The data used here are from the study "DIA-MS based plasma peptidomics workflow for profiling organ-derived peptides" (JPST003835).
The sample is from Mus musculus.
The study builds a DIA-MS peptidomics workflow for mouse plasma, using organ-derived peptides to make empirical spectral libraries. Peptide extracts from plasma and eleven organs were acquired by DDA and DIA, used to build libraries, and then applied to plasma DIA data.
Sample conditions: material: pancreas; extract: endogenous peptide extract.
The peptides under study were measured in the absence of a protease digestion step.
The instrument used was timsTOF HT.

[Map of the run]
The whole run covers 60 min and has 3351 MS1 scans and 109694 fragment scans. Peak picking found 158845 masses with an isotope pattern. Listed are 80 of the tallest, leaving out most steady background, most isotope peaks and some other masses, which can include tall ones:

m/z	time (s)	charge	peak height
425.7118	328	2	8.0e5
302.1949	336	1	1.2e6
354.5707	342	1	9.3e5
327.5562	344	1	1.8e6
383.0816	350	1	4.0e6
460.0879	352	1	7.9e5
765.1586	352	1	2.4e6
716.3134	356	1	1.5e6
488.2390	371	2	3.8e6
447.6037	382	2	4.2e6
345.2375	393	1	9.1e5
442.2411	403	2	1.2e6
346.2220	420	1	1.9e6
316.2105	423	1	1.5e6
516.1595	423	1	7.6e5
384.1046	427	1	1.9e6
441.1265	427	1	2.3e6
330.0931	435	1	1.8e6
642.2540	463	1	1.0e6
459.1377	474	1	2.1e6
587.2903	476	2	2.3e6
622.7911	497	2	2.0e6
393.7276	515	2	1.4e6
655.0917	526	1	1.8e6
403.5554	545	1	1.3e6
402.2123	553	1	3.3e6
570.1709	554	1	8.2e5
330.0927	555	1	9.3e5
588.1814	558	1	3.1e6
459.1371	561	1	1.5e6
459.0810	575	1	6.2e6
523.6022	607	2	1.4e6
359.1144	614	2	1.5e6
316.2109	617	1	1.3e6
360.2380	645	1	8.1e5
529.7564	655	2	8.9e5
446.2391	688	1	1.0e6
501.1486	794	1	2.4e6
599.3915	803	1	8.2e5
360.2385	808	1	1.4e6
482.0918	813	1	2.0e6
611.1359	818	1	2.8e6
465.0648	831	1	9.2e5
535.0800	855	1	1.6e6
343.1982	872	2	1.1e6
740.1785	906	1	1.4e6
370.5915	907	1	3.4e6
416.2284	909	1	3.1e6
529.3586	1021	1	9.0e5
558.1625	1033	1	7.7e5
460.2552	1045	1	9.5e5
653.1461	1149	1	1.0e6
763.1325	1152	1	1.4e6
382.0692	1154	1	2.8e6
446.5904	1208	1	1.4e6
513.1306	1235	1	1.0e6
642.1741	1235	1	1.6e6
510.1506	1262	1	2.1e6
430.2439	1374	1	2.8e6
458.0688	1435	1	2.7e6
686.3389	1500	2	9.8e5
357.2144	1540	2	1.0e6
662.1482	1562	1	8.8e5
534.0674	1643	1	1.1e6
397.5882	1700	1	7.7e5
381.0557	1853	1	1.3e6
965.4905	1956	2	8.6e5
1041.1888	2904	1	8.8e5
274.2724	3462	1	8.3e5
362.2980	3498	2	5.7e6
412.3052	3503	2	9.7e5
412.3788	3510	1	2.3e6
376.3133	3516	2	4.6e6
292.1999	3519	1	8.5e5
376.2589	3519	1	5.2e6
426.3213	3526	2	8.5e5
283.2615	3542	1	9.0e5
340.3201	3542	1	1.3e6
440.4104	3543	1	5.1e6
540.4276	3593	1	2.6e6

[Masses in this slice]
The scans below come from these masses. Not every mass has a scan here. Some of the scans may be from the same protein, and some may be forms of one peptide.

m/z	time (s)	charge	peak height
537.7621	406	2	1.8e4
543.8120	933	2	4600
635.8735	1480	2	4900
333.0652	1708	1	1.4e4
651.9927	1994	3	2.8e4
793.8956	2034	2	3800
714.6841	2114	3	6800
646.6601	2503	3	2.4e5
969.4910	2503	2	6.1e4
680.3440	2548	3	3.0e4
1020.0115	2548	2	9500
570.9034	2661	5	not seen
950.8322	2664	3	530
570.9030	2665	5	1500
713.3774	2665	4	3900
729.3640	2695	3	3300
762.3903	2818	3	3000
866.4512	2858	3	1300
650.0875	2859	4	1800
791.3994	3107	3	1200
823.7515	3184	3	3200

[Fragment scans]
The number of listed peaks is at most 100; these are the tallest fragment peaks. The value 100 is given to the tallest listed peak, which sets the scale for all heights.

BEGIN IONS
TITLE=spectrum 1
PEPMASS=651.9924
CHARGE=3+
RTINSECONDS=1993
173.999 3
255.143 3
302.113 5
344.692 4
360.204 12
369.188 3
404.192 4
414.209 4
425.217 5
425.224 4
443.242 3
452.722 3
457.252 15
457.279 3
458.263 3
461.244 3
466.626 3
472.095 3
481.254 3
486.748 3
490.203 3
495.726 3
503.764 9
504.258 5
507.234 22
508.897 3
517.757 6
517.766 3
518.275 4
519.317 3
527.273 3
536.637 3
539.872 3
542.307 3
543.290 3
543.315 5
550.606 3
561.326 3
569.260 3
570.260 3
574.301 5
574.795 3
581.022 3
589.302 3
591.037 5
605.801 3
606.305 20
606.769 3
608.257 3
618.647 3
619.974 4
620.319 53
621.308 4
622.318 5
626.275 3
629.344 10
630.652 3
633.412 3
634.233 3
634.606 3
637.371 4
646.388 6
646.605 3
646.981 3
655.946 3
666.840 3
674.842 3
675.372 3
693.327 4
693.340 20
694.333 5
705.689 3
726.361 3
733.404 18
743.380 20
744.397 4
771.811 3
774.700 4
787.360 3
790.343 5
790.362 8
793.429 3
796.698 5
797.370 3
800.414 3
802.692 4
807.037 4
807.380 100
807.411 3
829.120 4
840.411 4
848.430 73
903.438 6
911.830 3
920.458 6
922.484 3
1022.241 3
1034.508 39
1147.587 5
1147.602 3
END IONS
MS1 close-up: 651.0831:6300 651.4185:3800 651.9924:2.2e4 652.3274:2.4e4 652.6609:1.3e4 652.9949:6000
Peptide: RVSNYIDWINSVM[Oxidation]ARN (near certain)
Protein: Chymotrypsin-like elastase family member 2A (Cela2a, P05208)
Peak assignments: 360.204 [y3]; 507.234 [y4]; 606.305 [y5]; 693.340 [y6]; 807.380 [y7]; 404.192 [y7(2+)]; 920.458 [y8]; 457.252 [b4]; 620.319 [b5]; 733.404 [b6]; 848.430 [b7]; 1034.508 [b8]; 517.757 [b8(2+)]; 1147.587 [b9]; 574.301 [b9(2+)]; 674.842 [b11(2+)]; 490.203 [y4-NH3]; 542.307 [y5-CH4SO]; 743.380 [y7-CH4SO]; 790.343 [y7-NH3]; 903.438 [y8-NH3]; 797.370 [y13-H2O(2+)]; 622.318 [b10-H2O(2+)]; 302.113 [DW internal]

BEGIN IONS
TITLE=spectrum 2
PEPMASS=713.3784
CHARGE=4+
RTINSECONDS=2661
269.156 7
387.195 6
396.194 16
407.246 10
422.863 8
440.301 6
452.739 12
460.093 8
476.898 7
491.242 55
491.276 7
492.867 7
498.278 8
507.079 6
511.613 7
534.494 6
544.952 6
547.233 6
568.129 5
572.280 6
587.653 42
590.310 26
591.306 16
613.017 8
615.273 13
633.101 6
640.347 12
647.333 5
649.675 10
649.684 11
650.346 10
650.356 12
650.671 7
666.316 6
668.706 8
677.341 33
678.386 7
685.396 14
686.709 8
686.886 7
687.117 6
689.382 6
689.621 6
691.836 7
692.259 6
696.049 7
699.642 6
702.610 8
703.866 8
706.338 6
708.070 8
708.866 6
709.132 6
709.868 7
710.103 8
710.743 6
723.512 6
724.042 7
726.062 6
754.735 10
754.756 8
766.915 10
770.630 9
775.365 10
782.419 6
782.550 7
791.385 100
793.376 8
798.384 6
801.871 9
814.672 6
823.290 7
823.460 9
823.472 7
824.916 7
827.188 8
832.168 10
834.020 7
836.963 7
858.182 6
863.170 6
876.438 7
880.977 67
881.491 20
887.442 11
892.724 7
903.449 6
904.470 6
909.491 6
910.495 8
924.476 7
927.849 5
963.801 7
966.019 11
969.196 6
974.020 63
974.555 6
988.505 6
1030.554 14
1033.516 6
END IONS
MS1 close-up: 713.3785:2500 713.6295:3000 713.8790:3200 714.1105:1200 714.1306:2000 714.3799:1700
Peptide: PRKPSVFTRVSNYIDWINSVMARN (very likely)
Protein: Chymotrypsin-like elastase family member 2A (Cela2a, P05208)
Peak assignments: 491.242 [y4]; 590.310 [y5]; 677.341 [y6]; 791.385 [y7]; 396.194 [y7(2+)]; 904.470 [y8]; 452.739 [y8(2+)]; 798.384 [y13(2+)]; 685.396 [b12(2+)]; 766.915 [b13(2+)]; 511.613 [b13(3+)]; 823.460 [b14(2+)]; 880.977 [b15(2+)]; 587.653 [b15(3+)]; 974.020 [b16(2+)]; 649.675 [b16(3+)]; 1030.554 [b17(2+)]; 387.195 [y7-H2O(2+)]; 887.442 [y8-NH3]; 708.866 [parent-H2O(4+)]; 709.132 [parent-NH3(4+)]

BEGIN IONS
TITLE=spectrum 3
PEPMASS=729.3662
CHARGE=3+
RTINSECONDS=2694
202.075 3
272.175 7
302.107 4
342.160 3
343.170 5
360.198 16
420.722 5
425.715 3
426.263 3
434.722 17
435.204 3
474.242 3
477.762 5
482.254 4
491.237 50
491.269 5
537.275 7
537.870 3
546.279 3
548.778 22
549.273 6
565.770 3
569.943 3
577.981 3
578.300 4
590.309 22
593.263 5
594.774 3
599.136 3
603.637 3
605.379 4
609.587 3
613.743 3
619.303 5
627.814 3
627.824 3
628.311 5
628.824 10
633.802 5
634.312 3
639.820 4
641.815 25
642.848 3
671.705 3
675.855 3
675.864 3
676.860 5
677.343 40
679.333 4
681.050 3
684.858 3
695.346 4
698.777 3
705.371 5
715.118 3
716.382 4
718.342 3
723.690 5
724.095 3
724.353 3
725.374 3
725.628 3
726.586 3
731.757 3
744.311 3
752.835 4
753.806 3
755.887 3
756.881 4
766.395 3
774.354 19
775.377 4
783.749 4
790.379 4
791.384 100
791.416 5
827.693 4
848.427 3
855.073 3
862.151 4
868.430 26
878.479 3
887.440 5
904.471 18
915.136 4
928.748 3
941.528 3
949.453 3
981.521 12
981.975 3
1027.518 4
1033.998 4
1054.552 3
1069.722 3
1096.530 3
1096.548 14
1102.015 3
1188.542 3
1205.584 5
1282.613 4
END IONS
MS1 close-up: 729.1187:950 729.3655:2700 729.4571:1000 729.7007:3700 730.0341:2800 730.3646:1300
Compared with scan 2, this peptide measures about 664.41 Da lighter. Recurring here: that scan's y4, y5, y6, y7 and y8. Moved by the same mass, divided by the ion's charge: scan 2's b13(2+) to 434.722 (b7(2+) here), b15(2+) to 548.778 (b9(2+) here), b16(2+) to 641.815 (b10(2+) here).
Peptide: FTRVSNYIDWINSVMARN (near certain)
Protein: Chymotrypsin-like elastase family member 2A (Cela2a, P05208)
Peak assignments: 360.198 [y3]; 491.237 [y4]; 590.309 [y5]; 677.343 [y6]; 791.384 [y7]; 904.471 [y8]; 1205.584 [y10]; 705.371 [b6]; 868.430 [b7]; 434.722 [b7(2+)]; 981.521 [b8]; 491.269 [b8(2+)]; 1096.548 [b9]; 548.778 [b9(2+)]; 1282.613 [b10]; 641.815 [b10(2+)]; 848.427 [b14(2+)]; 949.453 [b16(2+)]; 1027.518 [b17(2+)]; 343.170 [y3-NH3]; 774.354 [y7-NH3]; 887.440 [y8-NH3]; 1188.542 [y10-NH3]; 594.774 [y10-NH3(2+)]; 425.715 [b7-H2O(2+)]; 482.254 [b8-H2O(2+)]; 790.379 [b13-NH3(2+)]; 723.690 [parent-NH3(3+)]

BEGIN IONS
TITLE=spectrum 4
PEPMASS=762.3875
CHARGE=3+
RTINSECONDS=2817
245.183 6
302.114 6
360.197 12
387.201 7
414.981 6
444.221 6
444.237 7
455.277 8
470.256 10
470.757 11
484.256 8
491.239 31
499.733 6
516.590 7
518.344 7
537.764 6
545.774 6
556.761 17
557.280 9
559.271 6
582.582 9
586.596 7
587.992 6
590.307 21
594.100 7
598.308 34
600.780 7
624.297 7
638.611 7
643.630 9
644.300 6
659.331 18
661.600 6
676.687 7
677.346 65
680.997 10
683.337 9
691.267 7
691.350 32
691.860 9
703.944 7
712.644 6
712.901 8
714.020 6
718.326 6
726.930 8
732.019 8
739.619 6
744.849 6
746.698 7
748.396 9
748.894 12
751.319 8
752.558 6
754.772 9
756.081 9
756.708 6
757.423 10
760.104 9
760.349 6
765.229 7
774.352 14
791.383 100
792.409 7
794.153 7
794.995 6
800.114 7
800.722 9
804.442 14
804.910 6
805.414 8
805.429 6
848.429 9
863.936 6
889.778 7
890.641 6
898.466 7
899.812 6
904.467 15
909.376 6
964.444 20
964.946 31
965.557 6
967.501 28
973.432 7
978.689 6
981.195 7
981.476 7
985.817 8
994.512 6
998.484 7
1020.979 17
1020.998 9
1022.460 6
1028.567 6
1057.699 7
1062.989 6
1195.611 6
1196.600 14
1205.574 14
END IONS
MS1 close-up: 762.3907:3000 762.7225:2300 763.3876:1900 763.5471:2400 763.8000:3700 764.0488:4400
Compared with scan 3, this peptide measures about 99.06 Da heavier. The peaks in common include scan 3's y3, y4, y5, y6, y7, y8 and y10. Shifted by that mass, divided by the ion's charge: scan 3's b6 to 804.442 (b7 here), b7 to 967.501 (b8 here), b7(2+) to 484.256 (b8(2+) here), b9 to 1195.611 (b10 here), b9(2+) to 598.308 (b10(2+) here).
Peptide: VFTRVSNYIDWINSVMARN (near certain)
Protein: Chymotrypsin-like elastase family member 2A (Cela2a, P05208)
Peak assignments: 360.197 [y3]; 491.239 [y4]; 590.307 [y5]; 677.346 [y6]; 791.383 [y7]; 904.467 [y8]; 545.774 [y9(2+)]; 1205.574 [y10]; 804.442 [b7]; 967.501 [b8]; 484.256 [b8(2+)]; 1195.611 [b10]; 598.308 [b10(2+)]; 691.350 [b11(2+)]; 804.910 [b13(2+)]; 848.429 [b14(2+)]; 659.331 [y6-H2O]; 774.352 [y7-NH3]; 444.221 [y8-NH3(2+)]; 756.708 [parent-NH3(3+)]; 302.114 [DW internal]; 805.414 [b13(2+) isotope]

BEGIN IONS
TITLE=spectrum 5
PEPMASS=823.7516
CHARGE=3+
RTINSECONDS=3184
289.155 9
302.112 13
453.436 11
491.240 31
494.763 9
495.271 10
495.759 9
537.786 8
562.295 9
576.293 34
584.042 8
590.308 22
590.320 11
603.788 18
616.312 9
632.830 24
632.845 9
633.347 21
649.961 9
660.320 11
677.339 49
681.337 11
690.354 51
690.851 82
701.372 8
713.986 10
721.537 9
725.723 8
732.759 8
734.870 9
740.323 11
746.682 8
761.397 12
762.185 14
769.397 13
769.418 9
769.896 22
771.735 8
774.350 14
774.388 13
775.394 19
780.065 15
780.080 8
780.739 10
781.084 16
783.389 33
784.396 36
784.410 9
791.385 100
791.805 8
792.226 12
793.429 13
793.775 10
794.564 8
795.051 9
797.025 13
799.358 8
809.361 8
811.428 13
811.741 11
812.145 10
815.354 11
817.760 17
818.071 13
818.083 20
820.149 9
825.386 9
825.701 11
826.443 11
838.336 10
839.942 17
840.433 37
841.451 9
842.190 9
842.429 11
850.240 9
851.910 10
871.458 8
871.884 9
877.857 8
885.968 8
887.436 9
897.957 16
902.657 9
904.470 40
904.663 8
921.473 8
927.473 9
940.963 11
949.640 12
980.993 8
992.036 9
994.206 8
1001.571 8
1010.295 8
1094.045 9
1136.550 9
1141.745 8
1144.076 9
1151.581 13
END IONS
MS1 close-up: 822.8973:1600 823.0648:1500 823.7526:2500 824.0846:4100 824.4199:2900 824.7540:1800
Against scan 4, the neutral mass is about 184.09 Da heavier. Recurring here: that scan's y4, y5, y6, y7 and y8. Shifted by that mass, divided by the ion's charge: scan 4's b8 to 1151.581 (b10 here), b8(2+) to 576.293 (b10(2+) here), b10(2+) to 690.354 (b12(2+) here), b11(2+) to 783.389 (b13(2+) here).
Peptide: PSVFTRVSNYIDWINSVMARN (very likely)
Protein: Chymotrypsin-like elastase family member 2A (Cela2a, P05208)
Peak assignments: 491.240 [y4]; 590.308 [y5]; 677.339 [y6]; 791.385 [y7]; 904.470 [y8]; 494.763 [b9(2+)]; 1151.581 [b10]; 576.293 [b10(2+)]; 632.845 [b11(2+)]; 690.354 [b12(2+)]; 783.389 [b13(2+)]; 839.942 [b14(2+)]; 660.320 [y6-NH3]; 774.350 [y7-NH3]; 887.436 [y8-NH3]; 681.337 [b12-H2O(2+)]; 774.388 [b13-H2O(2+)]; 980.993 [b17-H2O(2+)]; 817.760 [parent-H2O(3+)]; 818.071 [parent-NH3(3+)]; 690.851 [b12(2+) isotope]

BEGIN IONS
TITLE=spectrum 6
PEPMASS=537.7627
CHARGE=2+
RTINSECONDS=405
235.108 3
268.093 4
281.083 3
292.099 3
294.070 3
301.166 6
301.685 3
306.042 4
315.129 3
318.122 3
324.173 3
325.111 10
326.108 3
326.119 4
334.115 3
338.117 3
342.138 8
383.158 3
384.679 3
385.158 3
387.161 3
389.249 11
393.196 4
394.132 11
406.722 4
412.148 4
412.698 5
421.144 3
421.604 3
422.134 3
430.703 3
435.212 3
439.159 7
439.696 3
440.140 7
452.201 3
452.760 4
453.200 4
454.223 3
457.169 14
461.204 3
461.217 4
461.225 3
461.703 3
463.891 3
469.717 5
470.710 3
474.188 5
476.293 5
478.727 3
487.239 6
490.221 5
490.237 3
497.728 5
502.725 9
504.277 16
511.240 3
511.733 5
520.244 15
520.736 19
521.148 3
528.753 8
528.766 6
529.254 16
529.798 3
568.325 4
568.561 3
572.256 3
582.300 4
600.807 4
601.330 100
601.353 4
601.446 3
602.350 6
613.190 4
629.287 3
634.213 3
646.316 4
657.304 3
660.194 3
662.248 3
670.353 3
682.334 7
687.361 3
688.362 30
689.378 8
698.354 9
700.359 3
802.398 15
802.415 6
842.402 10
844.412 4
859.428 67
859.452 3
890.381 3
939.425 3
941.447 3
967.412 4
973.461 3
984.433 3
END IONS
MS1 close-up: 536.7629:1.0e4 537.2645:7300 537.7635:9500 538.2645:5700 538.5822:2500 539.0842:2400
Peptide: TNGNSPDTLR (near certain)
Protein: Chymotrypsin-like elastase family member 2A (Cela2a, P05208)
Peak assignments: 389.249 [y3]; 504.277 [y4]; 601.330 [y5]; 301.166 [y5(2+)]; 688.362 [y6]; 802.398 [y7]; 859.428 [y8]; 973.461 [y9]; 487.239 [y9(2+)]; 387.161 [b4]; 474.188 [b5]; 670.353 [y6-H2O]; 393.196 [y7-NH3(2+)]; 842.402 [y8-NH3]; 478.727 [y9-NH3(2+)]; 457.169 [b5-NH3]; 528.753 [parent-H2O(2+)]; 529.254 [parent-NH3(2+)]

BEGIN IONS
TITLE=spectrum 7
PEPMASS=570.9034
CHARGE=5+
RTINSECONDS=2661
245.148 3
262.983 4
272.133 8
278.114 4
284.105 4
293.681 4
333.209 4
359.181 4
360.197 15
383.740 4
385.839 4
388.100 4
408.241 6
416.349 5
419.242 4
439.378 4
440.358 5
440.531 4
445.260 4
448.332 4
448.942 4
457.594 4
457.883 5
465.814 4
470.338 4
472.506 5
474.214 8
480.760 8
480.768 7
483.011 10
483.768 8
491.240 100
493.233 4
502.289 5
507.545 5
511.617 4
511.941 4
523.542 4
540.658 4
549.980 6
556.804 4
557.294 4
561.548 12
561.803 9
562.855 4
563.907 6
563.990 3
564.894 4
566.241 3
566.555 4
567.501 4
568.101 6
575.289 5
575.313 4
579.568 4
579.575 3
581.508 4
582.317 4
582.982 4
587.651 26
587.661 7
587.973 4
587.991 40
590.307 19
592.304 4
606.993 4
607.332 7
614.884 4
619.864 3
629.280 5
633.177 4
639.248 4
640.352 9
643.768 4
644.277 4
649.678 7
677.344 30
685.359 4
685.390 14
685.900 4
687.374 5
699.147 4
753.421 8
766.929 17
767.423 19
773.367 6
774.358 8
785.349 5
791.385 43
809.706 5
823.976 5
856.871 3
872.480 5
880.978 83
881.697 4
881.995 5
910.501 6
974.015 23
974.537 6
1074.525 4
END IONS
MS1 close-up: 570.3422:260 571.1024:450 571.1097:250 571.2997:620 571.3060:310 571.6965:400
The same neutral mass as scan 2, in a different charge state and at about the same time. The peaks in common include that scan's b15(2+), b15(3+), b16(2+), b16(3+), y4, y5, y6 and y7.
Peptide: PRKPSVFTRVSNYIDWINSVMARN (very likely)
Protein: Chymotrypsin-like elastase family member 2A (Cela2a, P05208)
Peak assignments: 360.197 [y3]; 491.240 [y4]; 590.307 [y5]; 677.344 [y6]; 791.385 [y7]; 333.209 [b6(2+)]; 685.390 [b12(2+)]; 511.617 [b13(3+)]; 880.978 [b15(2+)]; 587.651 [b15(3+)]; 974.015 [b16(2+)]; 649.678 [b16(3+)]; 687.374 [b17(3+)]; 272.133 [y2-NH3]; 474.214 [y4-NH3]; 773.367 [y7-H2O]; 774.358 [y7-NH3]; 567.501 [parent-NH3(5+)]; 278.114 [NY internal]; 587.991 [b15(3+) isotope]

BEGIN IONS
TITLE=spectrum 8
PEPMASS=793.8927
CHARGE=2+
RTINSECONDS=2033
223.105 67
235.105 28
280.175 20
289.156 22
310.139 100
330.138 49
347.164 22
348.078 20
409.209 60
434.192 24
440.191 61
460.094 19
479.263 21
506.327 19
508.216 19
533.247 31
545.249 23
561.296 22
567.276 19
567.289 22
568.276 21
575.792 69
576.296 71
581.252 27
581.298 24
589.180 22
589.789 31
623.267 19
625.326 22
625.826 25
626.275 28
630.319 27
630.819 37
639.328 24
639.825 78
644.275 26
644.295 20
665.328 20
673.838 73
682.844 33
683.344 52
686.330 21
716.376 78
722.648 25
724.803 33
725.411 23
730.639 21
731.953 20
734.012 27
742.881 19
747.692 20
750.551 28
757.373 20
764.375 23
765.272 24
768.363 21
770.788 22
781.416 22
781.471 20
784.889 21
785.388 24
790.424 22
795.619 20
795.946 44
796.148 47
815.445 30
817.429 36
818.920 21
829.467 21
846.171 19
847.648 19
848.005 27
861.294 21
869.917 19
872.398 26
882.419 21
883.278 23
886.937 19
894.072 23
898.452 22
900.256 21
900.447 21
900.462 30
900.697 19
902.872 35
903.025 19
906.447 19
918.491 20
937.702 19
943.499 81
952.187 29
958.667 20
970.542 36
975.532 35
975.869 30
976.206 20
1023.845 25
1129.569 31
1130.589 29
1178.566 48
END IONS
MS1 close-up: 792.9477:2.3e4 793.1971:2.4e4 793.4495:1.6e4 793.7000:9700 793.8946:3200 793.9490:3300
Peptide: ASNGQWQVHGIVSFG (near certain)
Protein: Chymotrypsin-like elastase family member 2A (Cela2a, P05208)
Peak assignments: 223.105 [y2]; 310.139 [y3]; 409.209 [y4]; 716.376 [y7]; 815.445 [y8]; 943.499 [y9]; 1129.569 [y10]; 330.138 [b4]; 644.275 [b6]; 533.247 [b10(2+)]; 1178.566 [b11]; 589.789 [b11(2+)]; 639.328 [b12(2+)]; 682.844 [b13(2+)]; 561.296 [y6-H2O]; 440.191 [b5-H2O]; 626.275 [b6-H2O]; 630.319 [b12-H2O(2+)]; 630.819 [b12-NH3(2+)]; 673.838 [b13-H2O(2+)]; 784.889 [parent-H2O(2+)]; 785.388 [parent-NH3(2+)]; 683.344 [b13(2+) isotope]

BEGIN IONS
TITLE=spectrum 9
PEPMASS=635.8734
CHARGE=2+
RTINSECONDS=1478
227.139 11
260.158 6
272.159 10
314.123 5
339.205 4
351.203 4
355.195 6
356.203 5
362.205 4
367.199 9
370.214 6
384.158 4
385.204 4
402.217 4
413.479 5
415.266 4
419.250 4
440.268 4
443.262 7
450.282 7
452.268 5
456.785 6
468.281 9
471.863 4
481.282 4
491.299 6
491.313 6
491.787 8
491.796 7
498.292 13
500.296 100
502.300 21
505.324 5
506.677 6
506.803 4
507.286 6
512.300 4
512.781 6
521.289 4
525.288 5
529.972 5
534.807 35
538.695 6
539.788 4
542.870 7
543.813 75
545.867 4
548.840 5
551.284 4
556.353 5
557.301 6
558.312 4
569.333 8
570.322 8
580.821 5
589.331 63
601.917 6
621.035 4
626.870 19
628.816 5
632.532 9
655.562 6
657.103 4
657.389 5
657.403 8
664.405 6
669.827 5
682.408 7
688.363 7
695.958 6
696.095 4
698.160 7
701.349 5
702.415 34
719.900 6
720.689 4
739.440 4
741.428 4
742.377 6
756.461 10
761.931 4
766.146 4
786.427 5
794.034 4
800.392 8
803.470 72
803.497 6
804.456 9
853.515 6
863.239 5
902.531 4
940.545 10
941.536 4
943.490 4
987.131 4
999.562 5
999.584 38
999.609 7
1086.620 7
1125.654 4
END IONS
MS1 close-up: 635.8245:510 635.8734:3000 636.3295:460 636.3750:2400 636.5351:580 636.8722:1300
Peptide: LASPVTLSKNIQ (near certain)
Protein: Chymotrypsin-like elastase family member 2A (Cela2a, P05208)
Peak assignments: 260.158 [y2]; 502.300 [y4]; 589.331 [y5]; 702.415 [y6]; 803.470 [y7]; 902.531 [y8]; 999.584 [y9]; 500.296 [y9(2+)]; 1086.620 [y10]; 543.813 [y10(2+)]; 272.159 [b3]; 468.281 [b5]; 569.333 [b6]; 682.408 [b7]; 786.427 [y7-NH3]; 443.262 [y8-NH3(2+)]; 491.299 [y9-H2O(2+)]; 491.787 [y9-NH3(2+)]; 534.807 [y10-H2O(2+)]; 570.322 [y11-H2O(2+)]; 351.203 [b4-H2O]; 664.405 [b7-H2O]; 440.268 [b9-H2O(2+)]; 626.870 [parent-H2O(2+)]; 498.292 [PVTLS internal]; 491.796 [y9-H2O(2+) isotope]

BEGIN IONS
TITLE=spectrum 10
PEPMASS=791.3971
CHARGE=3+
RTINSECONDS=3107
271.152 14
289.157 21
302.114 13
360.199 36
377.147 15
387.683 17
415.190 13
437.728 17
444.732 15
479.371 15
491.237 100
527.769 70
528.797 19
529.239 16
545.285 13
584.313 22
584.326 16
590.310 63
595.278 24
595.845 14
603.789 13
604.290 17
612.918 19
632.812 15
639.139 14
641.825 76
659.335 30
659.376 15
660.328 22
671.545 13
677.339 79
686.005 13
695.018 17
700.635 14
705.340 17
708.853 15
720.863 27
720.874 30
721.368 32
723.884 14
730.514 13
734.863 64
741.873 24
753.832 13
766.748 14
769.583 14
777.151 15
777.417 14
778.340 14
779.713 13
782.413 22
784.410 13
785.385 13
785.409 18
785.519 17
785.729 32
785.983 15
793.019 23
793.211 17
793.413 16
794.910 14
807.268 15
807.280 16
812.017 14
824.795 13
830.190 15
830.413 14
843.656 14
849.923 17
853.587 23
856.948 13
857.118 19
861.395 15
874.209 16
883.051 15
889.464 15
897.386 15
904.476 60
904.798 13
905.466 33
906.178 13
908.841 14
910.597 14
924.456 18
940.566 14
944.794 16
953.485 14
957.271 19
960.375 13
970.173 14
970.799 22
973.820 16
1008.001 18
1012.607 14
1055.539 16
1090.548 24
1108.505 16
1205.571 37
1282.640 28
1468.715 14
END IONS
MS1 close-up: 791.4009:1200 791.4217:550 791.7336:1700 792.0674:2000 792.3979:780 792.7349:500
Compared with scan 4, this peptide measures about 87.03 Da heavier. Shared peaks include that scan's y3, y4, y5, y6, y8 and y10. Moved by the same mass, divided by the ion's charge: that scan's b8(2+) to 527.769 (b9(2+) here), b10 to 1282.640 (b11 here), b10(2+) to 641.825 (b11(2+) here), b11(2+) to 734.863 (b12(2+) here).
Peptide: SVFTRVSNYIDWINSVMARN (near certain)
Protein: Chymotrypsin-like elastase family member 2A (Cela2a, P05208)
Peak assignments: 289.157 [y2]; 360.199 [y3]; 491.237 [y4]; 590.310 [y5]; 677.339 [y6]; 904.476 [y8]; 1090.548 [y9]; 1205.571 [y10]; 777.417 [b7]; 527.769 [b9(2+)]; 584.313 [b10(2+)]; 1282.640 [b11]; 641.825 [b11(2+)]; 1468.715 [b12]; 734.863 [b12(2+)]; 271.152 [y2-H2O]; 659.335 [y6-H2O]; 387.683 [y7-NH3(2+)]; 437.728 [b8-NH3(2+)]; 632.812 [b11-H2O(2+)]; 782.413 [b13-H2O(2+)]; 785.385 [parent-H2O(3+)]; 785.729 [parent-NH3(3+)]; 302.114 [DW internal]; 529.239 [DWIN internal]

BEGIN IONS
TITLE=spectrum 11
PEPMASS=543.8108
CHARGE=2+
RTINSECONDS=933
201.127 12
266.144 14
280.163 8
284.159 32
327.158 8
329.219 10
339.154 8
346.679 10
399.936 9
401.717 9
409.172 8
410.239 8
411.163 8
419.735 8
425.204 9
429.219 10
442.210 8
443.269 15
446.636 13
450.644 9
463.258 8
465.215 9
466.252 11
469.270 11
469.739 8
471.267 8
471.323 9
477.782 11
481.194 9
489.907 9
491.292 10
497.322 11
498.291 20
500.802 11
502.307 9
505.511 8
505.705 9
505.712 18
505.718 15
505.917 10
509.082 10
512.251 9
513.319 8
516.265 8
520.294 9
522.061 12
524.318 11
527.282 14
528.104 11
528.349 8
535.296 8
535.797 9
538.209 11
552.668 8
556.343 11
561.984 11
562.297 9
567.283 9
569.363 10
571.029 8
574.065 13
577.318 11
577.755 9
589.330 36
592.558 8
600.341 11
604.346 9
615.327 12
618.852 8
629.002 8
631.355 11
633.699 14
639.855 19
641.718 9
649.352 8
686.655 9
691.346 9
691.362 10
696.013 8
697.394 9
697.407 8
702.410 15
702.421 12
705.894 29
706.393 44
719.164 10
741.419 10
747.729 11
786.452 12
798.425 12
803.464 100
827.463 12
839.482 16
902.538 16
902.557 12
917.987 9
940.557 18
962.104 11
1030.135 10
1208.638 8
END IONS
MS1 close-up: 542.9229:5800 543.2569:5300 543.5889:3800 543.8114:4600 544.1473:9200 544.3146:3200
Compared with scan 9, this peptide measures about 184.13 Da lighter. Shared peaks include scan 9's y4, y5, y6, y7 and y8. Shifted by that mass: that scan's b5 to 284.159 (b3 here), b7 to 498.291 (b5 here).
Peptide: SPVTLSKNIQ (near certain)
Protein: Chymotrypsin-like elastase family member 2A (Cela2a, P05208)
Peak assignments: 502.307 [y4]; 589.330 [y5]; 702.410 [y6]; 803.464 [y7]; 902.538 [y8]; 284.159 [b3]; 498.291 [b5]; 827.463 [b8]; 940.557 [b9]; 491.292 [y9-H2O(2+)]; 535.296 [parent-NH3(2+)]; 329.219 [LSK internal]; 535.797 [parent-NH3(2+) isotope]

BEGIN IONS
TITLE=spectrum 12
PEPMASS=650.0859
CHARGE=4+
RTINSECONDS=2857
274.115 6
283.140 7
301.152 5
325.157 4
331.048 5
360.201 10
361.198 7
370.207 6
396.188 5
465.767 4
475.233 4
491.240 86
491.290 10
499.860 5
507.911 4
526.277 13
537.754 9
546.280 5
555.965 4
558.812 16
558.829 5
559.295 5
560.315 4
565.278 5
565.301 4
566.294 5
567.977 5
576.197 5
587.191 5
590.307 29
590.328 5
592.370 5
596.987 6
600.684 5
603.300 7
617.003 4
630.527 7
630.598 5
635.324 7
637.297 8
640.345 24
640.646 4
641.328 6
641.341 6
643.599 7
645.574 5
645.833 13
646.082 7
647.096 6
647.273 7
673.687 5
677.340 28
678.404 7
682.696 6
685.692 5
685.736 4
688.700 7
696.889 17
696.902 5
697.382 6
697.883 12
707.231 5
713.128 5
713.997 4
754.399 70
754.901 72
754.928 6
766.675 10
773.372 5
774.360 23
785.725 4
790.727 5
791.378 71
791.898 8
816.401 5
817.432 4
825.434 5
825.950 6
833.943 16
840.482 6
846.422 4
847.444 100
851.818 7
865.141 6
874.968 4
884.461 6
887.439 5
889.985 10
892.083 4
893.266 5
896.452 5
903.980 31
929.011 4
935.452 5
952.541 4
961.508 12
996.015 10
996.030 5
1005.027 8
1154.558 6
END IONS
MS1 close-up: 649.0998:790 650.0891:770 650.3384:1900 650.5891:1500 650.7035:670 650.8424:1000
Compared with scan 5, this peptide measures about 128.08 Da heavier. The peaks in common include scan 5's y4, y5, y6 and y7. Moved by the same mass, divided by the ion's charge: that scan's b9(2+) to 558.812 (b10(2+) here), b10(2+) to 640.345 (b11(2+) here), b11(2+) to 696.889 (b12(2+) here), b12(2+) to 754.399 (b13(2+) here), b13(2+) to 847.444 (b14(2+) here).
Peptide: KPSVFTRVSNYIDWINSVMARN (very likely)
Protein: Chymotrypsin-like elastase family member 2A (Cela2a, P05208)
Peak assignments: 360.201 [y3]; 491.240 [y4]; 590.307 [y5]; 677.340 [y6]; 791.378 [y7]; 396.188 [y7(2+)]; 603.300 [y10(2+)]; 558.812 [b10(2+)]; 640.345 [b11(2+)]; 696.889 [b12(2+)]; 754.399 [b13(2+)]; 847.444 [b14(2+)]; 565.301 [b14(3+)]; 903.980 [b15(2+)]; 773.372 [y7-H2O]; 774.360 [y7-NH3]; 887.439 [y8-NH3]; 996.015 [b17-NH3(2+)]; 645.574 [parent-H2O(4+)]; 645.833 [parent-NH3(4+)]; 283.140 [VSN-H2O internal]; 301.152 [VSN internal]; 646.082 [parent-NH3(4+) isotope]; 754.901 [b13(2+) isotope]

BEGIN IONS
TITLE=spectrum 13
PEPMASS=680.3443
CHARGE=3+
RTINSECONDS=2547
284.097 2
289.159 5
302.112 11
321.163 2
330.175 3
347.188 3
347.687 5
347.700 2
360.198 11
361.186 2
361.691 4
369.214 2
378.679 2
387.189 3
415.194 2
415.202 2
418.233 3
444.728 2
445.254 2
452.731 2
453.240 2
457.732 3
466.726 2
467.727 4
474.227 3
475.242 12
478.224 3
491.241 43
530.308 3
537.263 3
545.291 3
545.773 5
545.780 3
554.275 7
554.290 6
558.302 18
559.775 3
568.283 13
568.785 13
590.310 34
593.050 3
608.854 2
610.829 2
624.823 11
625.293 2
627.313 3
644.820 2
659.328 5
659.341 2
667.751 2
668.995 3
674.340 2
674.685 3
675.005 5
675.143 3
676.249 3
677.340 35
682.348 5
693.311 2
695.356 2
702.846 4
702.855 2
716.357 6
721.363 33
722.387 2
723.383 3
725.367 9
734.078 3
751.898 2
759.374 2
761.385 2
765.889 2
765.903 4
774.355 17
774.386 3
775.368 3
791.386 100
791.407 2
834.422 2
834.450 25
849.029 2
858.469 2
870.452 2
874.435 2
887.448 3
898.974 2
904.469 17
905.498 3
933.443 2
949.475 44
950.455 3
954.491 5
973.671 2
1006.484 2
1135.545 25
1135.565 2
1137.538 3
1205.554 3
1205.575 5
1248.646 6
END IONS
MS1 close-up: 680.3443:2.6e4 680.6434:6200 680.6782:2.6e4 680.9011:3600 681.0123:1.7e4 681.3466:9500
Compared with scan 3, this peptide measures about 147.07 Da lighter. Recurring here: scan 3's y3, y4, y5, y6, y7, y8 and y10. Shifted by that mass, divided by the ion's charge: that scan's b6 to 558.302 (b5 here), b7 to 721.363 (b6 here), b7(2+) to 361.186 (b6(2+) here), b8 to 834.450 (b7 here), b9 to 949.475 (b8 here).
Peptide: TRVSNYIDWINSVMARN (near certain)
Protein: Chymotrypsin-like elastase family member 2A (Cela2a, P05208)
Peak assignments: 289.159 [y2]; 360.198 [y3]; 491.241 [y4]; 590.310 [y5]; 677.340 [y6]; 791.386 [y7]; 904.469 [y8]; 545.780 [y9(2+)]; 1205.575 [y10]; 558.302 [b5]; 721.363 [b6]; 361.186 [b6(2+)]; 834.450 [b7]; 949.475 [b8]; 475.242 [b8(2+)]; 1135.545 [b9]; 568.283 [b9(2+)]; 1248.646 [b10]; 624.823 [b10(2+)]; 725.367 [b12(2+)]; 659.328 [y6-H2O]; 774.355 [y7-NH3]; 387.189 [y7-H2O(2+)]; 887.448 [y8-NH3]; 537.263 [y9-NH3(2+)]; 466.726 [b8-NH3(2+)]; 559.775 [b9-NH3(2+)]; 716.357 [b12-H2O(2+)]; 765.889 [b13-H2O(2+)]; 530.308 [a5]; 674.340 [parent-H2O(3+)]; 302.112 [DW internal]; 568.785 [b9(2+) isotope]

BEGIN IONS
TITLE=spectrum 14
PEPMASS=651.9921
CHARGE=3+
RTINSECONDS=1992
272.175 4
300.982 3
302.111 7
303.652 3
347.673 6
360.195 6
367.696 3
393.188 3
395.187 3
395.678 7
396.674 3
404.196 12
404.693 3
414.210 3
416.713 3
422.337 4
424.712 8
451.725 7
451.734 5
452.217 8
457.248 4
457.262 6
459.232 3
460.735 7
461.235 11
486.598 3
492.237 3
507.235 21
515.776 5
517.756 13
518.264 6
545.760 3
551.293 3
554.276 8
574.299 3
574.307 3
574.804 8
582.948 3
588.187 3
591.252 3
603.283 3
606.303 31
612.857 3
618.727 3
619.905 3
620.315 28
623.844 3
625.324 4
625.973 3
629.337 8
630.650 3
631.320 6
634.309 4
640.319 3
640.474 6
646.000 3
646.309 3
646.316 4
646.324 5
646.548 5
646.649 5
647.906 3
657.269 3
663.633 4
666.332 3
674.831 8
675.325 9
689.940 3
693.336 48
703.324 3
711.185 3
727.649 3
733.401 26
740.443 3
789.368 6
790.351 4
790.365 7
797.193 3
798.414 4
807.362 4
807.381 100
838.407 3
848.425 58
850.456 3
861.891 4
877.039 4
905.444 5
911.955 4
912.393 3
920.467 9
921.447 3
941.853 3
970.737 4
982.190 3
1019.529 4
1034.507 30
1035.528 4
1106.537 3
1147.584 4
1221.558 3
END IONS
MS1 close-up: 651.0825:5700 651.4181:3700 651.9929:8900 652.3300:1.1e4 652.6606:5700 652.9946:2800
The same precursor as scan 1 and at about the same time. Recurring here: scan 1's b11(2+), y3, y4, y5, y6, y7, y7(2+) and y8.
Peptide: RVSNYIDWINSVM[Oxidation]ARN (near certain)
Protein: Chymotrypsin-like elastase family member 2A (Cela2a, P05208)
Peak assignments: 360.195 [y3]; 507.235 [y4]; 606.303 [y5]; 303.652 [y5(2+)]; 693.336 [y6]; 807.381 [y7]; 404.196 [y7(2+)]; 920.467 [y8]; 460.735 [y8(2+)]; 1106.537 [y9]; 1221.558 [y10]; 457.248 [b4]; 620.315 [b5]; 733.401 [b6]; 848.425 [b7]; 424.712 [b7(2+)]; 1034.507 [b8]; 517.756 [b8(2+)]; 1147.584 [b9]; 574.299 [b9(2+)]; 631.320 [b10(2+)]; 674.831 [b11(2+)]; 629.337 [y6-CH4SO]; 675.325 [y6-H2O]; 789.368 [y7-H2O]; 790.351 [y7-NH3]; 395.187 [y7-H2O(2+)]; 395.678 [y7-NH3(2+)]; 451.725 [y8-H2O(2+)]; 452.217 [y8-NH3(2+)]; 603.283 [b5-NH3]; 666.332 [b11-NH3(2+)]; 646.000 [parent-H2O(3+)]; 646.316 [parent-NH3(3+)]; 302.111 [DW internal]; 414.210 [WIN internal]; 646.649 [parent-NH3(3+) isotope]

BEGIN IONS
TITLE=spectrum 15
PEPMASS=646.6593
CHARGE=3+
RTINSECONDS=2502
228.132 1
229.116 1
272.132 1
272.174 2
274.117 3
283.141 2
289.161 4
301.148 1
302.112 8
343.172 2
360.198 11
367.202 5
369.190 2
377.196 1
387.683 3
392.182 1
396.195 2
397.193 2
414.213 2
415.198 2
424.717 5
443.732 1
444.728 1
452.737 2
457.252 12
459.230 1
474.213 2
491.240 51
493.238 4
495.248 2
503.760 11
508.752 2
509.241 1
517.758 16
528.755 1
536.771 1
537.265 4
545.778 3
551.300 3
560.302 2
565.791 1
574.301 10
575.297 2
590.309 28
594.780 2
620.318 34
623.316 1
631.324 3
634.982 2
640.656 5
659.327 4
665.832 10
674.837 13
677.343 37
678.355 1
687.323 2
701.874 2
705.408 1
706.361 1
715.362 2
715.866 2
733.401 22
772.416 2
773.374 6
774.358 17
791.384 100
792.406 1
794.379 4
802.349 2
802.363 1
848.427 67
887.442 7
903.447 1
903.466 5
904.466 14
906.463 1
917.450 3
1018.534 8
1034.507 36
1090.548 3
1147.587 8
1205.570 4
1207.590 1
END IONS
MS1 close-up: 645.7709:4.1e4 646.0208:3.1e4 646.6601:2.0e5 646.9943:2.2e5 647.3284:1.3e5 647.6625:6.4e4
Compared with scan 14, this peptide measures about 16.00 Da lighter. Shared peaks include that scan's b7(2+), b8, b8(2+), b9, b9(2+), b10(2+), b11(2+) and y3. Moved by the same mass, divided by the ion's charge: that scan's y4 to 491.240, y5 to 590.309, y6 to 677.343, y7 to 791.384, y7(2+) to 396.195.
Peptide: RVSNYIDWINSVMARN (near certain)
Protein: Chymotrypsin-like elastase family member 2A (Cela2a, P05208)
Peak assignments: 289.161 [y2]; 360.198 [y3]; 491.240 [y4]; 590.309 [y5]; 677.343 [y6]; 791.384 [y7]; 396.195 [y7(2+)]; 904.466 [y8]; 452.737 [y8(2+)]; 1090.548 [y9]; 545.778 [y9(2+)]; 1205.570 [y10]; 457.252 [b4]; 620.318 [b5]; 733.401 [b6]; 367.202 [b6(2+)]; 848.427 [b7]; 424.717 [b7(2+)]; 1034.507 [b8]; 517.758 [b8(2+)]; 1147.587 [b9]; 574.301 [b9(2+)]; 631.324 [b10(2+)]; 674.837 [b11(2+)]; 903.466 [b15(2+)]; 272.132 [y2-NH3]; 343.172 [y3-NH3]; 474.213 [y4-NH3]; 659.327 [y6-H2O]; 773.374 [y7-H2O]; 774.358 [y7-NH3]; 387.683 [y7-NH3(2+)]; 887.442 [y8-NH3]; 443.732 [y8-H2O(2+)]; 536.771 [y9-H2O(2+)]; 537.265 [y9-NH3(2+)]; 594.780 [y10-NH3(2+)]; 508.752 [b8-H2O(2+)]; 509.241 [b8-NH3(2+)]; 565.791 [b9-NH3(2+)]; 665.832 [b11-H2O(2+)]; 715.362 [b12-H2O(2+)]; 715.866 [b12-NH3(2+)]; 705.408 [a6]; 640.656 [parent-H2O(3+)]; 274.117 [DW-CO internal]; 302.112 [DW internal]; 392.182 [YID internal]; 414.213 [WIN internal]; 415.198 [IDW internal]

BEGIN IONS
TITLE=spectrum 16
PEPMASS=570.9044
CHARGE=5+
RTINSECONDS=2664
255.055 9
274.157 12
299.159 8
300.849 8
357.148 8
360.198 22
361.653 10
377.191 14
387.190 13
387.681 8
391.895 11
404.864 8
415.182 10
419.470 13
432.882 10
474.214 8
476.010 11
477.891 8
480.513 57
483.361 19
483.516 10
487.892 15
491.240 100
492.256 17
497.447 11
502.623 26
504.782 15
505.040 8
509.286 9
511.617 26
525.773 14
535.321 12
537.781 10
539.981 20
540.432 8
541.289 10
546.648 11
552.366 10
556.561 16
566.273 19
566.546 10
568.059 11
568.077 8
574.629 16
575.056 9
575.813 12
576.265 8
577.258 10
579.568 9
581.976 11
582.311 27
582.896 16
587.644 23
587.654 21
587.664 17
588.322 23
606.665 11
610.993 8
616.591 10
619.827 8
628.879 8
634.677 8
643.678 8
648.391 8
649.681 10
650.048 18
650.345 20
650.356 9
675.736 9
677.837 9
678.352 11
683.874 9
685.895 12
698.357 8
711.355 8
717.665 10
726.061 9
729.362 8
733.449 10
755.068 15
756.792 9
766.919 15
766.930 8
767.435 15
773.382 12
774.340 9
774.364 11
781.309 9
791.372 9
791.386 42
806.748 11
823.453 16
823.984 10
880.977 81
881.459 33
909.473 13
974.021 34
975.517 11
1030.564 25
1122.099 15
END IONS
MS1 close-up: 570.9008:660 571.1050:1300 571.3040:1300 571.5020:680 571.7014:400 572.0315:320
The same neutral mass as scan 2, at another charge and at about the same time. The peaks in common include that scan's b14(2+), b15(2+), b15(3+), b16(2+), b16(3+), b17(2+), y4 and y7.
Peptide: PRKPSVFTRVSNYIDWINSVMARN (very likely)
Protein: Chymotrypsin-like elastase family member 2A (Cela2a, P05208)
Peak assignments: 360.198 [y3]; 491.240 [y4]; 791.386 [y7]; 729.362 [y18(3+)]; 535.321 [b9(2+)]; 766.919 [b13(2+)]; 511.617 [b13(3+)]; 823.453 [b14(2+)]; 880.977 [b15(2+)]; 587.654 [b15(3+)]; 974.021 [b16(2+)]; 649.681 [b16(3+)]; 1030.564 [b17(2+)]; 474.214 [y4-NH3]; 773.382 [y7-H2O]; 774.364 [y7-NH3]; 387.190 [y7-H2O(2+)]; 387.681 [y7-NH3(2+)]; 648.391 [b6-NH3]; 1122.099 [b19-H2O(2+)]

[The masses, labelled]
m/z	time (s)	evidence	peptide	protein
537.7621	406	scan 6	TNGNSPDTLR	Cela2a
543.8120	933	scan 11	SPVTLSKNIQ	Cela2a
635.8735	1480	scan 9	LASPVTLSKNIQ	Cela2a
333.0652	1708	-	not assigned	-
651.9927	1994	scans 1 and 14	RVSNYIDWINSVM[Oxidation]ARN	Cela2a
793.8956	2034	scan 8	ASNGQWQVHGIVSFG	Cela2a
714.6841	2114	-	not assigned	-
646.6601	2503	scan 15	RVSNYIDWINSVMARN	Cela2a
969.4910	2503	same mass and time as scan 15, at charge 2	RVSNYIDWINSVMARN	Cela2a
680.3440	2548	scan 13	TRVSNYIDWINSVMARN	Cela2a
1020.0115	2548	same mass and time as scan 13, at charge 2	TRVSNYIDWINSVMARN	Cela2a
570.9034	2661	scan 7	PRKPSVFTRVSNYIDWINSVMARN	Cela2a
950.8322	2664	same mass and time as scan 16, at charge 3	PRKPSVFTRVSNYIDWINSVMARN	Cela2a
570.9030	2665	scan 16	PRKPSVFTRVSNYIDWINSVMARN	Cela2a
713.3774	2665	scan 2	PRKPSVFTRVSNYIDWINSVMARN	Cela2a
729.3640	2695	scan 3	FTRVSNYIDWINSVMARN	Cela2a
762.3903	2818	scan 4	VFTRVSNYIDWINSVMARN	Cela2a
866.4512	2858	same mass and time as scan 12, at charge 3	KPSVFTRVSNYIDWINSVMARN	Cela2a
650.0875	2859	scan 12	KPSVFTRVSNYIDWINSVMARN	Cela2a
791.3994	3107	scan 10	SVFTRVSNYIDWINSVMARN	Cela2a
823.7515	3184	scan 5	PSVFTRVSNYIDWINSVMARN	Cela2a

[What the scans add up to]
- Scans 1, 2, 3, 4, 5, 6, 7, 8, 9, 10, 11, 12, 13, 14, 15 and 16: 12 peptides of Chymotrypsin-like elastase family member 2A (Cela2a, P05208). These scans cover residues 129-140, 167-176, 226-240 and 248-271 of its 271 residues.